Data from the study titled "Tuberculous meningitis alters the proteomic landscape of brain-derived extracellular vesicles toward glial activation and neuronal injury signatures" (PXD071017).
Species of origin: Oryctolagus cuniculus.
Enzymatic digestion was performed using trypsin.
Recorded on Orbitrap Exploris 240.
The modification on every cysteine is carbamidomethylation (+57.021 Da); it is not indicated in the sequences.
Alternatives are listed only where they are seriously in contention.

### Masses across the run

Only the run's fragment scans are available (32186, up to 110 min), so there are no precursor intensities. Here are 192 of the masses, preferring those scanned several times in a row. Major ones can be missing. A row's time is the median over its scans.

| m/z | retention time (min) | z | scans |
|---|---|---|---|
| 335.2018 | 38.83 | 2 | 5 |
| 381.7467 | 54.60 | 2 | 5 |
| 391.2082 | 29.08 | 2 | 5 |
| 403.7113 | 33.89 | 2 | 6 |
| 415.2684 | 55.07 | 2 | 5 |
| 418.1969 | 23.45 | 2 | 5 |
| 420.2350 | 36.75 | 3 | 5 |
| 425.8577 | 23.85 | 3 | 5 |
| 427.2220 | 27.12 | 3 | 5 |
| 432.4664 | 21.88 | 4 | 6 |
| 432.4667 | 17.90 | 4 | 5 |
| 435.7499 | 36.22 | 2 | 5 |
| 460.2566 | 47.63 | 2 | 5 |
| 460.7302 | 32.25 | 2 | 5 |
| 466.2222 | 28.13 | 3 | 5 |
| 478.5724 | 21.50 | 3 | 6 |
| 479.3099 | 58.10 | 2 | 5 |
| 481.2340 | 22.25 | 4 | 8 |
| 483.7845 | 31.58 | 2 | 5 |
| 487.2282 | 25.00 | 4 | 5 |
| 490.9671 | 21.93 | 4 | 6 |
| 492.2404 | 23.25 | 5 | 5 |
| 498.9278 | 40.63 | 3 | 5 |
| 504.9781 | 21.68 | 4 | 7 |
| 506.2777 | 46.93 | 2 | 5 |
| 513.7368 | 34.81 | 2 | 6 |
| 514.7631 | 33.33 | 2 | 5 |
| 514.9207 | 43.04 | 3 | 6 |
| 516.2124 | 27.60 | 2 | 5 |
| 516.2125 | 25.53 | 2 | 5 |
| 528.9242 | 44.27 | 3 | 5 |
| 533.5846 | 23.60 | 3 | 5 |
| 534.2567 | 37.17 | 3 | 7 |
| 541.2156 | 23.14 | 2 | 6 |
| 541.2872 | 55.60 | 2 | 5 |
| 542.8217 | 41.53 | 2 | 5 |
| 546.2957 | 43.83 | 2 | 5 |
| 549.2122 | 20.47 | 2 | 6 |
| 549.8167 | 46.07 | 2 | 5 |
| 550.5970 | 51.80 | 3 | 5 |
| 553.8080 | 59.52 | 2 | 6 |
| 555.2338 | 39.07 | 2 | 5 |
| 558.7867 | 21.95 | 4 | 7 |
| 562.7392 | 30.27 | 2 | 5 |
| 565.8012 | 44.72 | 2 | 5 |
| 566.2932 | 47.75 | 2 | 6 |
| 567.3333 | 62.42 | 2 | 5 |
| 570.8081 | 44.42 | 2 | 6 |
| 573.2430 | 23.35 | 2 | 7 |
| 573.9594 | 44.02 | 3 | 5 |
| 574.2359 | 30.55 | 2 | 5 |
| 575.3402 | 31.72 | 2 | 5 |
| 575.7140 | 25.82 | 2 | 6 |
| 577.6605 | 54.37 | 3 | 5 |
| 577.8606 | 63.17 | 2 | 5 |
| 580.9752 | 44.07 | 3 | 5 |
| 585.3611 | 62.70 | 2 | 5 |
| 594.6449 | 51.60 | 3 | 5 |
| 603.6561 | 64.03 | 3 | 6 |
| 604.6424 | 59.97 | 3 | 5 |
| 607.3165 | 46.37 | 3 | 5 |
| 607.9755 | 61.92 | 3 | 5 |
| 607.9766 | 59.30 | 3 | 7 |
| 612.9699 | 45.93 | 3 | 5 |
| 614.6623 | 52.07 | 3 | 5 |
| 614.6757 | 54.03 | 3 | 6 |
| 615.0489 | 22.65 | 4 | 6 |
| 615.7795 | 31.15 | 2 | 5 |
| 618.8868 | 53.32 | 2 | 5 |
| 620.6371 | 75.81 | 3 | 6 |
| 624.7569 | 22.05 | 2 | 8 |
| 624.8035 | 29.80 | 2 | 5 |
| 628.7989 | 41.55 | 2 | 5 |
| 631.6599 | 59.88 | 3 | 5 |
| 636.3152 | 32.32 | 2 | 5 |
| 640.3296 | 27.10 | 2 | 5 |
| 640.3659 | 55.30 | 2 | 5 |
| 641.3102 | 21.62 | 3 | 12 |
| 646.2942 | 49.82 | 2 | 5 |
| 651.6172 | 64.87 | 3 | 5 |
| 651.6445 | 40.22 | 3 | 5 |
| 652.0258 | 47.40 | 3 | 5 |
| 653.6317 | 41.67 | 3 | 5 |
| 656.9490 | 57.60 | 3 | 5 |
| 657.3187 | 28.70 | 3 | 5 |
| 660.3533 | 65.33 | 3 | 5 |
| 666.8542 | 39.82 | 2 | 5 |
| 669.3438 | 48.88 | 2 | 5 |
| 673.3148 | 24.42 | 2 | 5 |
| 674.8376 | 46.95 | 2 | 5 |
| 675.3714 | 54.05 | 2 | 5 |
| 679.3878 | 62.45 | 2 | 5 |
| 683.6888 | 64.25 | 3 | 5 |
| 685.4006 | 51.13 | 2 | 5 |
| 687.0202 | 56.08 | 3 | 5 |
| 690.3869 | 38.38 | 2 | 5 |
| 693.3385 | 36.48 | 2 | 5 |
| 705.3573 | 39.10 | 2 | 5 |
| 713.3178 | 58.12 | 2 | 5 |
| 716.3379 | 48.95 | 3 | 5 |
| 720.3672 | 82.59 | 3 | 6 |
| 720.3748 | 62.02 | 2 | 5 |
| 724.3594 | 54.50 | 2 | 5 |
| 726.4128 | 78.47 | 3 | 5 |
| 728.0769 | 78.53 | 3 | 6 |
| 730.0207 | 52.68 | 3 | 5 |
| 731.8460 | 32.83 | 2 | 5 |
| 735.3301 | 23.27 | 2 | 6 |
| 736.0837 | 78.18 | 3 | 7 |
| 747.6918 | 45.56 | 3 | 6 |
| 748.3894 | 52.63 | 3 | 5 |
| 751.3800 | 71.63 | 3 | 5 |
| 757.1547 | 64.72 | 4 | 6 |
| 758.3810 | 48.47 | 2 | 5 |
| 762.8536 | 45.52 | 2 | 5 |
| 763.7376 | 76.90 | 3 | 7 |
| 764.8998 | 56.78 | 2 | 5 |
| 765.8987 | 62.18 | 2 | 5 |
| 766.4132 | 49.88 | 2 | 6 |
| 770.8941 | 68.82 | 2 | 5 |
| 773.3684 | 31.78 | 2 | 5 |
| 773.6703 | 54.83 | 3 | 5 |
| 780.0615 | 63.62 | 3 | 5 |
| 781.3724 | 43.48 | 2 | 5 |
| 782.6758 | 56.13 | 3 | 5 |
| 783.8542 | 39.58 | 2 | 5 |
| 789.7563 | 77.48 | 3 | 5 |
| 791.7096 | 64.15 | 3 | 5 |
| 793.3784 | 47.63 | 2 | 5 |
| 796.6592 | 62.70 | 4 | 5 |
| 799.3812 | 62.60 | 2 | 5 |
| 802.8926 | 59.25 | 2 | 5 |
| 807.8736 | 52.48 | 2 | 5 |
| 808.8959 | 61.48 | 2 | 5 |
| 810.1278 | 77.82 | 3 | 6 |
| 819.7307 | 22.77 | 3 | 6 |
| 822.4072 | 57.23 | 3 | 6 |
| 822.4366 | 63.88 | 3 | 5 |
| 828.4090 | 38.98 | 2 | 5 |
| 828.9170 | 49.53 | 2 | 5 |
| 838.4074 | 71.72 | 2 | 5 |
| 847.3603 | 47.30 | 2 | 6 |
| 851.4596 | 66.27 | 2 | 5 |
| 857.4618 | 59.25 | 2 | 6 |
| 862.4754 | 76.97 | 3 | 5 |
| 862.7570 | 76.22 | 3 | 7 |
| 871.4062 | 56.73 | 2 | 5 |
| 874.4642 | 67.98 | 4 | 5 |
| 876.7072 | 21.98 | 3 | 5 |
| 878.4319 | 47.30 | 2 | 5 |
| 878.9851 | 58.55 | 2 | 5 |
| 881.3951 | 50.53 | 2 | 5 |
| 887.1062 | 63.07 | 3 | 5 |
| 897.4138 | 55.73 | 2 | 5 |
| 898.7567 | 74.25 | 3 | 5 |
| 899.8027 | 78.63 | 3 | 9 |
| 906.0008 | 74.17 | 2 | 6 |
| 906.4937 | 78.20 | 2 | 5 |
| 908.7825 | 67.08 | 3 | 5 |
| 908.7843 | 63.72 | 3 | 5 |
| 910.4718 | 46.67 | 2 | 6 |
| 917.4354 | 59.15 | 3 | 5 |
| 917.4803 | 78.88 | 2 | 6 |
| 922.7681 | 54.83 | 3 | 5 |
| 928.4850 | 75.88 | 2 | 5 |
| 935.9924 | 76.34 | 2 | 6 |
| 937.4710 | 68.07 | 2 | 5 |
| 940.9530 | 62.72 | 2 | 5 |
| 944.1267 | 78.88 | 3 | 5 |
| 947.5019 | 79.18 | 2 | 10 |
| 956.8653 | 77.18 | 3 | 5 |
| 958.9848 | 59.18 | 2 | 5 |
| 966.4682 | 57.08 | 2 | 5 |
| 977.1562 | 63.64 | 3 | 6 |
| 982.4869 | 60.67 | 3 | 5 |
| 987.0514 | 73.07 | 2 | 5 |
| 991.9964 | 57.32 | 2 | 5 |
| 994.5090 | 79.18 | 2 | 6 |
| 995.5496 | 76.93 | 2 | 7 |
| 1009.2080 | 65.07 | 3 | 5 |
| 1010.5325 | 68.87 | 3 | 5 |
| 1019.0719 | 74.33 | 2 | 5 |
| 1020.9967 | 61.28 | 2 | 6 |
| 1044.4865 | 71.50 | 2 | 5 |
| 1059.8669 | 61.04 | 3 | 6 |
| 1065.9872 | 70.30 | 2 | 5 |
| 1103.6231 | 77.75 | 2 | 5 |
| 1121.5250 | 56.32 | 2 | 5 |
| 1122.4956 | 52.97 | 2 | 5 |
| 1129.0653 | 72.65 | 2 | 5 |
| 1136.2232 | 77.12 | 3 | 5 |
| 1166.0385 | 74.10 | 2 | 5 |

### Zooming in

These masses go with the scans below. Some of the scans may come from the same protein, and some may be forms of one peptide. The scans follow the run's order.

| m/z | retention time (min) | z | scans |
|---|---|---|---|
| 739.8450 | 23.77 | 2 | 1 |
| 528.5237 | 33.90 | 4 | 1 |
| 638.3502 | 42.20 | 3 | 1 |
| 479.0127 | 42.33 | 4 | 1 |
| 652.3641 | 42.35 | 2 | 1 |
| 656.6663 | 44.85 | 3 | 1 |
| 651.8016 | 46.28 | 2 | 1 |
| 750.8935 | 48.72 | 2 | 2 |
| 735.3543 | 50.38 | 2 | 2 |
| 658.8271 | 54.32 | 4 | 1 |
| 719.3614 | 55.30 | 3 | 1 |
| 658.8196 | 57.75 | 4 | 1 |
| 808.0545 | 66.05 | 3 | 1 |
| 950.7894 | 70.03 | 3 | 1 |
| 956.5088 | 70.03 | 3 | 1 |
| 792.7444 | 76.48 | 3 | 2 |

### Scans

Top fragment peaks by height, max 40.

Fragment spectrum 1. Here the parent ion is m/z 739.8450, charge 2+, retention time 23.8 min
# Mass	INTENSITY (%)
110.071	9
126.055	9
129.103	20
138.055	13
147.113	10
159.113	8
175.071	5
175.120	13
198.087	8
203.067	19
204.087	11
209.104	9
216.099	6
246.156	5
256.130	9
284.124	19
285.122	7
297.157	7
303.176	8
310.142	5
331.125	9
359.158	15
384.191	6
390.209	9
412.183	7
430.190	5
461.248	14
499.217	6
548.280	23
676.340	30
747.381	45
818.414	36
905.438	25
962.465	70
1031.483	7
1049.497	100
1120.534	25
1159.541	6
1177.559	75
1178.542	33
Best match: DSVGASGSAAQSASGAR - confident
Explained peaks:
| m/z | ion |
|---|---|
| 175.071 | a_2+ |
| 175.120 | y_1+ |
| 198.087 | QS-H2O internal |
| 203.067 | b_2+ |
| 216.099 | QS internal |
| 246.156 | y_2+ |
| 284.124 | b_3-H2O+ |
| 303.176 | y_3+ |
| 359.158 | b_4+ |
| 390.209 | y_4+ |
| 412.183 | b_5-H2O+ |
| 430.190 | b_5+ |
| 461.248 | y_5+ |
| 499.217 | b_6-H2O+ |
| 548.280 | y_6+ |
| 676.340 | y_7+ |
| 747.381 | y_8+ |
| 818.414 | y_9+ |
| 905.438 | y_10+ |
| 962.465 | y_11+ |
| 1031.483 | y_12-H2O+ |
| 1049.497 | y_12+ |
| 1120.534 | y_13+ |
| 1159.541 | y_14-H2O+ |
| 1177.559 | y_14+ |

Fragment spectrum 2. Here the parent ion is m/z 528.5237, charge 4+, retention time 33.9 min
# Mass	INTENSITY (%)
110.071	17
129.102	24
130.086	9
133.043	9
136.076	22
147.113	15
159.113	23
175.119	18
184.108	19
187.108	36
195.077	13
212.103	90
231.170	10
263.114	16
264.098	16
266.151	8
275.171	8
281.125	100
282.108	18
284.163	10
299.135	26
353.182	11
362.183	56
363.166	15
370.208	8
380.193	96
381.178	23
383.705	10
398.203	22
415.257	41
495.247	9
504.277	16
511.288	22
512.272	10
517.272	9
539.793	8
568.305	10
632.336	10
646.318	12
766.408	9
Best match: unassigned

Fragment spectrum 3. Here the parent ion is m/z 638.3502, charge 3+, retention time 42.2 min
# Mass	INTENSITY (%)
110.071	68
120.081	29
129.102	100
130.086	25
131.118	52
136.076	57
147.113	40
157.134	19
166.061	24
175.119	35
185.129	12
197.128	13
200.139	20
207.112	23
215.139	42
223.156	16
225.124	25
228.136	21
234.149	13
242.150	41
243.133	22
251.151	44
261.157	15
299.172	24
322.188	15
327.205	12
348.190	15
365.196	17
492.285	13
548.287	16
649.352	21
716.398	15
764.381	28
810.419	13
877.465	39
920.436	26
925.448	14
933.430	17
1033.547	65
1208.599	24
Best match: LHNLVKPSVDYVCQLK - fairly confident
Explained peaks:
| m/z | ion |
|---|---|
| 110.071 | immonium H |
| 129.102 | y_1-H2O+ |
| 130.086 | y_1-NH3+ |
| 136.076 | immonium Y |
| 147.113 | y_1+ |
| 223.156 | a_2+ |
| 251.151 | b_2+ |
| 327.205 | NLV internal |
| 365.196 | b_3+ |
| 548.287 | y_4+ |
| 810.419 | y_6+ |
| 925.448 | y_7+ |
| 1208.599 | y_10+ |

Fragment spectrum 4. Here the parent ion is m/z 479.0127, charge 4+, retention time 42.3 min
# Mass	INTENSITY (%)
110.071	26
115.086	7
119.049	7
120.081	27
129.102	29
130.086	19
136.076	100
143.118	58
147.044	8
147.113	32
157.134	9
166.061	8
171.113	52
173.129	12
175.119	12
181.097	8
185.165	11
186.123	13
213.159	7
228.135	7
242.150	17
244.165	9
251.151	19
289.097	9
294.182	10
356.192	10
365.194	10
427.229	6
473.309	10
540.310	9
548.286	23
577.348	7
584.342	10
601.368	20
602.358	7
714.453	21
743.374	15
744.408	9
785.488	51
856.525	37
Same neutral mass as scan 3, at another charge and at about the same time. Recurring here: scan 3's b_2+, b_3+, y_1+ and y_4+.
Best match: LHNLVKPSVDYVCQLK - fairly confident
Explained peaks:
| m/z | ion |
|---|---|
| 110.071 | immonium H |
| 129.102 | y_1-H2O+ |
| 130.086 | y_1-NH3+ |
| 136.076 | immonium Y |
| 147.113 | y_1+ |
| 251.151 | b_2+ |
| 365.194 | b_3+ |
| 548.286 | y_4+ |
| 577.348 | b_5+ |

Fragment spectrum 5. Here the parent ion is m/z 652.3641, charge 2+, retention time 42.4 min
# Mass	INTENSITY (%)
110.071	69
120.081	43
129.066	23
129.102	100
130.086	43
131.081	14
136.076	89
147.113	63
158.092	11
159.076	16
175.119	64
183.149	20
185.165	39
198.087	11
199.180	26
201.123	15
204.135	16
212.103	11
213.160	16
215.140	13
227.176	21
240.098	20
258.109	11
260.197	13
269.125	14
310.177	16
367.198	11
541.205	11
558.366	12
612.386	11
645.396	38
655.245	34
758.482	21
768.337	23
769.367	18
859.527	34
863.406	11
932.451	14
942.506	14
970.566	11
Best match: ASGTQTLSGAGLLK - confident
Explained peaks:
| m/z | ion |
|---|---|
| 129.102 | y_1-H2O+ |
| 130.086 | y_1-NH3+ |
| 131.081 | a_2+ |
| 147.113 | y_1+ |
| 159.076 | b_2+ |
| 198.087 | b_3-H2O+ |
| 260.197 | y_2+ |
| 558.366 | y_6+ |
| 645.396 | y_7+ |
| 758.482 | y_8+ |
| 859.527 | y_9+ |
| 970.566 | y_10-NH3+ |

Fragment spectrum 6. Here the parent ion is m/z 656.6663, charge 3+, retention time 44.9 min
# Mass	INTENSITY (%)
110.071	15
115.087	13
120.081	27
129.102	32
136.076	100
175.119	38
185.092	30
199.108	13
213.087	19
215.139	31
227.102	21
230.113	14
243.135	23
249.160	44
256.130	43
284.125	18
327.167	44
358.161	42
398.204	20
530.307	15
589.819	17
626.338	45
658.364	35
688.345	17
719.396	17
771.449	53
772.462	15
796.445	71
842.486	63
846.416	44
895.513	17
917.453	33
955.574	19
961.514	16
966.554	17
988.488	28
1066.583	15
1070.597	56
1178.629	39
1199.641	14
Best match: YLGTEPEPDAVGLGSGHIR - fairly confident
Explained peaks:
| m/z | ion |
|---|---|
| 110.071 | immonium H |
| 136.076 | immonium Y |
| 175.119 | y_1+ |
| 249.160 | a_2+ |
| 284.125 | PDA internal |
| 589.819 | y_12++ |
| 626.338 | y_6+ |
| 796.445 | y_8+ |
| 846.416 | y_17++ |
| 895.513 | y_9+ |
| 966.554 | y_10+ |
| 1178.629 | y_12+ |
Likely also present: IEDLALQNQIR, charge 2, m/z 656.86; its peaks: b_2+ 243.135, b_3+ 358.161, y_4+ 530.307, y_5+ 658.364, y_6+ 771.449, y_7+ 842.486, y_8+ 955.574, y_9+ 1070.597, y_10+ 1199.641

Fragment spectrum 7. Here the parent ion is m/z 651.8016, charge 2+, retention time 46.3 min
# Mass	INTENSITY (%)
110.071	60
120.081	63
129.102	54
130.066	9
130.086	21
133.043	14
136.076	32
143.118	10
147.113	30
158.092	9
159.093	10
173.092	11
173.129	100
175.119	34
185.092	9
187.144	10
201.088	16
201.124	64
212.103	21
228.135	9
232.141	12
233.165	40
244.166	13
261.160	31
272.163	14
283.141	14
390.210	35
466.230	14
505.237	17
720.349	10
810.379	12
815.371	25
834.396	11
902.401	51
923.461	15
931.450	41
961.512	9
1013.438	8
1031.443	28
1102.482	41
Best match: SLAESYFDSAGR - confident
Explained peaks:
| m/z | ion |
|---|---|
| 120.081 | immonium F |
| 136.076 | immonium Y |
| 158.092 | y_1-NH3+ |
| 173.092 | AE-CO internal |
| 173.129 | a_2+ |
| 175.119 | y_1+ |
| 201.088 | AE internal |
| 201.124 | b_2+ |
| 232.141 | y_2+ |
| 244.166 | a_3+ |
| 272.163 | b_3+ |
| 390.210 | y_4+ |
| 505.237 | y_5+ |
| 815.371 | y_7+ |
| 902.401 | y_8+ |
| 1013.438 | y_9-H2O+ |
| 1031.443 | y_9+ |
| 1102.482 | y_10+ |

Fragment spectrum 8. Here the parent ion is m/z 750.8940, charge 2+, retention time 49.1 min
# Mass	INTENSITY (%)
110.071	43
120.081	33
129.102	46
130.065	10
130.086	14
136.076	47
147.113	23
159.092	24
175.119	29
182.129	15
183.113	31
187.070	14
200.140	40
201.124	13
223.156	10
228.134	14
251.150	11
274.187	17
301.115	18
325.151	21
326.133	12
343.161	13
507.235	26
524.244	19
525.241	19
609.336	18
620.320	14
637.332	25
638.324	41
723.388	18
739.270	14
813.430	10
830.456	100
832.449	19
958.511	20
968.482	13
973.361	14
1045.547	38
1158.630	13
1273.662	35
Best match: QVDLSQPLIATCR - confident
Explained peaks:
| m/z | ion |
|---|---|
| 175.119 | y_1+ |
| 183.113 | LS-H2O internal |
| 200.140 | a_2+ |
| 201.124 | LS internal |
| 228.134 | b_2+ |
| 325.151 | b_3-H2O+ |
| 326.133 | b_3-NH3+ |
| 343.161 | b_3+ |
| 507.235 | y_4+ |
| 620.320 | y_5+ |
| 637.332 | y_11++ |
| 813.430 | y_7-NH3+ |
| 830.456 | y_7+ |
| 958.511 | y_8+ |
| 1045.547 | y_9+ |
| 1158.630 | y_10+ |
| 1273.662 | y_11+ |

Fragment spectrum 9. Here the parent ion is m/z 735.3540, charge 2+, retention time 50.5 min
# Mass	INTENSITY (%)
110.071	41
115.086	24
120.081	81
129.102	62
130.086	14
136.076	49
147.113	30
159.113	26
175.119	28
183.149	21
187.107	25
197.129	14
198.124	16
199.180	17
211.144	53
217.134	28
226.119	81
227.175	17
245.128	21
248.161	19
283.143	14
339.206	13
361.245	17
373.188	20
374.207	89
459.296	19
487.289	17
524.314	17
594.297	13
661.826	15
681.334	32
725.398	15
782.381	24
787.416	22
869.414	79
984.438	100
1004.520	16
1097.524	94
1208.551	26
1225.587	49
Best match: FPQLCKFCDVR - confident
Explained peaks:
| m/z | ion |
|---|---|
| 120.081 | immonium F |
| 175.119 | y_1+ |
| 217.134 | a_2+ |
| 245.128 | b_2+ |
| 339.206 | PQL internal |
| 373.188 | b_3+ |
| 661.826 | y_10++ |
| 984.438 | y_7+ |
| 1097.524 | y_8+ |
| 1208.551 | y_9-NH3+ |
| 1225.587 | y_9+ |

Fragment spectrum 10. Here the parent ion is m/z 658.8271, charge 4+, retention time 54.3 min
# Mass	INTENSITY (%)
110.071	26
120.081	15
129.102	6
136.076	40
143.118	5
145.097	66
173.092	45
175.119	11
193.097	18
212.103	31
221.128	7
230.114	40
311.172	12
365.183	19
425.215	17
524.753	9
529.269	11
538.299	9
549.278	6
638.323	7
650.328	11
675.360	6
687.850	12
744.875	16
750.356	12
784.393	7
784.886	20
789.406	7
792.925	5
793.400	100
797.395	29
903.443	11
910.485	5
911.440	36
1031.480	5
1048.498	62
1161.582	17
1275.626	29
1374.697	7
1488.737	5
Best match: LGISNDTHVVVYDGDHLGSFYAPR - tentative
Explained peaks:
| m/z | ion |
|---|---|
| 110.071 | immonium H |
| 120.081 | immonium F |
| 136.076 | immonium Y |
| 143.118 | a_2+ |
| 175.119 | y_1+ |
| 797.395 | y_7+ |
| 910.485 | y_8+ |

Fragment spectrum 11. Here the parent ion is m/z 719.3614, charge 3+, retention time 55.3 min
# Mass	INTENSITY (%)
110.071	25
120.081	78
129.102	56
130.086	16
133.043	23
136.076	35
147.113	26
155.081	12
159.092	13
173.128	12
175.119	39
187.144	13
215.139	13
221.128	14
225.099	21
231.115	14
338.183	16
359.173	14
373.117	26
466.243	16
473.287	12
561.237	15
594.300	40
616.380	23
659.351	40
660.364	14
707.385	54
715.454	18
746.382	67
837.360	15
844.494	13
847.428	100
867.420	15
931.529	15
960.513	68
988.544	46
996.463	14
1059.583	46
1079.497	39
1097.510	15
Best match: SHIQQICETVLTSGENLAR - confident
Explained peaks:
| m/z | ion |
|---|---|
| 110.071 | immonium H |
| 133.043 | immonium C(cam) |
| 175.119 | y_1+ |
| 187.144 | LT-CO internal |
| 215.139 | LT internal |
| 225.099 | b_2+ |
| 338.183 | b_3+ |
| 466.243 | b_4+ |
| 473.287 | y_4+ |
| 594.300 | b_5+ |
| 659.351 | y_6+ |
| 707.385 | b_6+ |
| 746.382 | y_7+ |
| 847.428 | y_8+ |
| 867.420 | b_7+ |
| 960.513 | y_9+ |
| 996.463 | b_8+ |
| 1059.583 | y_10+ |
| 1079.497 | b_9-H2O+ |
| 1097.510 | b_9+ |

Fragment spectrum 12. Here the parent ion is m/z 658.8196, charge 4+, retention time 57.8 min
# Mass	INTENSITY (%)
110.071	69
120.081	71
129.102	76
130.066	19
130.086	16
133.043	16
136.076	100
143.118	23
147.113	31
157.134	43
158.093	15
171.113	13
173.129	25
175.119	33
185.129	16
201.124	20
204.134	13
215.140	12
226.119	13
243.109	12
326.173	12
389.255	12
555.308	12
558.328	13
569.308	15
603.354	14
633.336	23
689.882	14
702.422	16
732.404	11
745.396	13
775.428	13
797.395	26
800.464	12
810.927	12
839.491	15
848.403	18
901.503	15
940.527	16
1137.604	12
Best match: LGISNDTHVVVYDGDHLGSFYAPR - tentative
Explained peaks:
| m/z | ion |
|---|---|
| 110.071 | immonium H |
| 120.081 | immonium F |
| 136.076 | immonium Y |
| 143.118 | a_2+ |
| 158.093 | y_1-NH3+ |
| 171.113 | b_2+ |
| 175.119 | y_1+ |
| 797.395 | y_7+ |
| 848.403 | y_15++ |

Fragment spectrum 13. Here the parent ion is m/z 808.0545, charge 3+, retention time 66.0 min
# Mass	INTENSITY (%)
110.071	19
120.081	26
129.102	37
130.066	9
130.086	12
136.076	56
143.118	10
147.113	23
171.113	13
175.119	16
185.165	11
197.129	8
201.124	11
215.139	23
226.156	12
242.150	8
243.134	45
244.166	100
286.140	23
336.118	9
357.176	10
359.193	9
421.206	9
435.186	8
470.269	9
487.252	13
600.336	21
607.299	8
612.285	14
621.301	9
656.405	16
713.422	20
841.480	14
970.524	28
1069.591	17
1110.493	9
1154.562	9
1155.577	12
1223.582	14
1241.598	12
Best match: KN[Deamidated]PVCHFVTPLDGSVDVDEHR - doubtful or LEPSGPISTINPCPPCKECHK with an M+1 precursor - doubtful or KNPVCHFVTPLDGSVDVDEHR with an M+1 precursor - doubtful
Explained peaks (first sequence):
| m/z | ion |
|---|---|
| 110.071 | immonium H |
| 120.081 | immonium F |
| 175.119 | y_1+ |
| 612.285 | y_11-H2O++ |
| 621.301 | y_11++ |
| 1110.493 | y_10-H2O+ |
| 1223.582 | y_11-H2O+ |
| 1241.598 | y_11+ |

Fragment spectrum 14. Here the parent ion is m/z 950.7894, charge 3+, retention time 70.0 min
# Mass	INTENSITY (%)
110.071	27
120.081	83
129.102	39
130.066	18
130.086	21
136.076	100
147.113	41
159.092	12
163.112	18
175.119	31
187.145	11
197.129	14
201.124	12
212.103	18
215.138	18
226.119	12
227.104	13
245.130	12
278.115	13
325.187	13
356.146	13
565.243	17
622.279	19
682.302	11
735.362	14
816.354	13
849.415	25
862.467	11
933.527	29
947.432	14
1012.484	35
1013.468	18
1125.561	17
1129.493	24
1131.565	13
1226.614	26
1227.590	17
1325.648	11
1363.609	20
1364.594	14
Best match: GYGLCHGAAGNAYAFLTLYNLTQDMK with an M+1 precursor - fairly confident
Explained peaks:
| m/z | ion |
|---|---|
| 110.071 | immonium H |
| 120.081 | immonium F |
| 129.102 | y_1-H2O+ |
| 130.086 | y_1-NH3+ |
| 136.076 | immonium Y |
| 147.113 | y_1+ |
| 187.145 | LT-CO internal |
| 197.129 | LT-H2O internal |
| 215.138 | LT internal |
| 278.115 | b_3+ |
| 565.243 | b_12++ |
| 622.279 | y_5+ |
| 682.302 | b_14++ |
| 735.362 | y_6+ |
| 816.354 | b_8+ |
| 849.415 | y_7+ |
| 1012.484 | y_8+ |
| 1125.561 | y_9+ |
| 1129.493 | b_12+ |
| 1226.614 | y_10+ |
| 1363.609 | b_14+ |

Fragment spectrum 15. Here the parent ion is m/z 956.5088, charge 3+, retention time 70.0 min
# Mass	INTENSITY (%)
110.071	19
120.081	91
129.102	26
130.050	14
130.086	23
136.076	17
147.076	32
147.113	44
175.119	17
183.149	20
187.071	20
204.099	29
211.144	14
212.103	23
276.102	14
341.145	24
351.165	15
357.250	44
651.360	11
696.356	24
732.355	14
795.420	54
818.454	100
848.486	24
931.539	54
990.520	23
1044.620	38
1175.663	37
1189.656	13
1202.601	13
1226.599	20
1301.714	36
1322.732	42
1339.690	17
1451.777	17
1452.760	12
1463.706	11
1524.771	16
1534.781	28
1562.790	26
Best match: ISNLMHVPPSLFTEPNEISQYLPIK - fairly confident
Explained peaks:
| m/z | ion |
|---|---|
| 110.071 | immonium H |
| 120.081 | immonium F |
| 129.102 | y_1-H2O+ |
| 130.086 | y_1-NH3+ |
| 136.076 | immonium Y |
| 147.113 | y_1+ |
| 341.145 | EPN internal |
| 357.250 | y_3+ |
| 651.360 | y_11++ |
| 696.356 | b_6+ |
| 795.420 | b_7+ |
| 848.486 | y_7+ |
| 1189.656 | b_11+ |
| 1301.714 | y_11+ |
Likely also present: LAM[Oxidation]QEFMILPIGAASFR, charge 2, m/z 956.00; its peaks: y_1+ 175.119, y_8+ 818.454, y_9+ 931.539, y_10+ 1044.620, y_11+ 1175.663, y_12+ 1322.732, y_13+ 1451.777

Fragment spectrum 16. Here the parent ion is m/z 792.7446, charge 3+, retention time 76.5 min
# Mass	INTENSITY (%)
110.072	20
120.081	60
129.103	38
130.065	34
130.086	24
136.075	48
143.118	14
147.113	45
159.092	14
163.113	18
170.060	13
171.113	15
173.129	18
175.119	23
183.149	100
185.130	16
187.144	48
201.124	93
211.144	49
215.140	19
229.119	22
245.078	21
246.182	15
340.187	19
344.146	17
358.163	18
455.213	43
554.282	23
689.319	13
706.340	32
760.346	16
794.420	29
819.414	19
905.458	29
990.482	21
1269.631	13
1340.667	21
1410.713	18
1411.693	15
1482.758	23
Best match: DLPIEDVLAAASYLHMYDIVK - fairly confident
Explained peaks:
| m/z | ion |
|---|---|
| 110.072 | immonium H |
| 129.103 | y_1-H2O+ |
| 130.086 | y_1-NH3+ |
| 136.075 | immonium Y |
| 147.113 | y_1+ |
| 201.124 | a_2+ |
| 229.119 | b_2+ |
| 246.182 | y_2+ |
| 340.187 | PIE internal |
| 344.146 | EDV internal |
| 358.163 | IED internal |
| 455.213 | PIED internal |
| 554.282 | PIEDV internal |
| 905.458 | y_7+ |
| 1340.667 | b_13-H2O+ |
| 1410.713 | y_12+ |

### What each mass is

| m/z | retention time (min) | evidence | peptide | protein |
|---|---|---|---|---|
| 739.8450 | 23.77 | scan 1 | DSVGASGSAAQSASGAR | DDHD2 |
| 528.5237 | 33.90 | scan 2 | unknown | - |
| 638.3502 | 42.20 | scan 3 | LHNLVKPSVDYVCQLK | LANCL1 |
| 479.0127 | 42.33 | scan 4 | LHNLVKPSVDYVCQLK | LANCL1 |
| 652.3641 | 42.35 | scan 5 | ASGTQTLSGAGLLK | SNX1 |
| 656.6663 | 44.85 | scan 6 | YLGTEPEPDAVGLGSGHIR | TST |
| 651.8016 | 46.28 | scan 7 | SLAESYFDSAGR | LANCL1 |
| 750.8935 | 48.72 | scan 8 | QVDLSQPLIATCR | TST |
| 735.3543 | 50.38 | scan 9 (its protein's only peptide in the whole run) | FPQLCKFCDVR | TGFBR2 (rests on one peptide) |
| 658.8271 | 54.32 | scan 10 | LGISNDTHVVVYDGDHLGSFYAPR (uncertain) | TST, if the peptide is right |
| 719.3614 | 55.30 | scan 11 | SHIQQICETVLTSGENLAR | LANCL1 |
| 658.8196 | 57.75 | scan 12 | LGISNDTHVVVYDGDHLGSFYAPR (uncertain) | TST, if the peptide is right |
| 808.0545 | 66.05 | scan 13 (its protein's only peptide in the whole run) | KN[Deamidated]PVCHFVTPLDGSVDVDEHR (only a guess) | MLXIP, if the peptide is right (rests on one peptide) |
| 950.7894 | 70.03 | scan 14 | GYGLCHGAAGNAYAFLTLYNLTQDMK with an M+1 precursor | LANCL1 |
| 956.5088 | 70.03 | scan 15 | ISNLMHVPPSLFTEPNEISQYLPIK | TIPRL |
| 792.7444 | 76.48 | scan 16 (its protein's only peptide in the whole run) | DLPIEDVLAAASYLHMYDIVK | ZBTB18 (rests on one peptide) |

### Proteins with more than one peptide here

- Scans 3, 4, 7, 11 and 14: 4 peptides of Glutathione S-transferase LANCL1 (LANCL1, G1TE96). These scans cover residues 16-27, 177-195, 240-255 and 318-343 of its 399 residues.
- Scans 6 and 8: 2 peptides of Sulfurtransferase (TST, G1TIC9). These scans cover residues 202-220 and 251-263 of its 311 residues. Scans 10 and 12 may belong here too.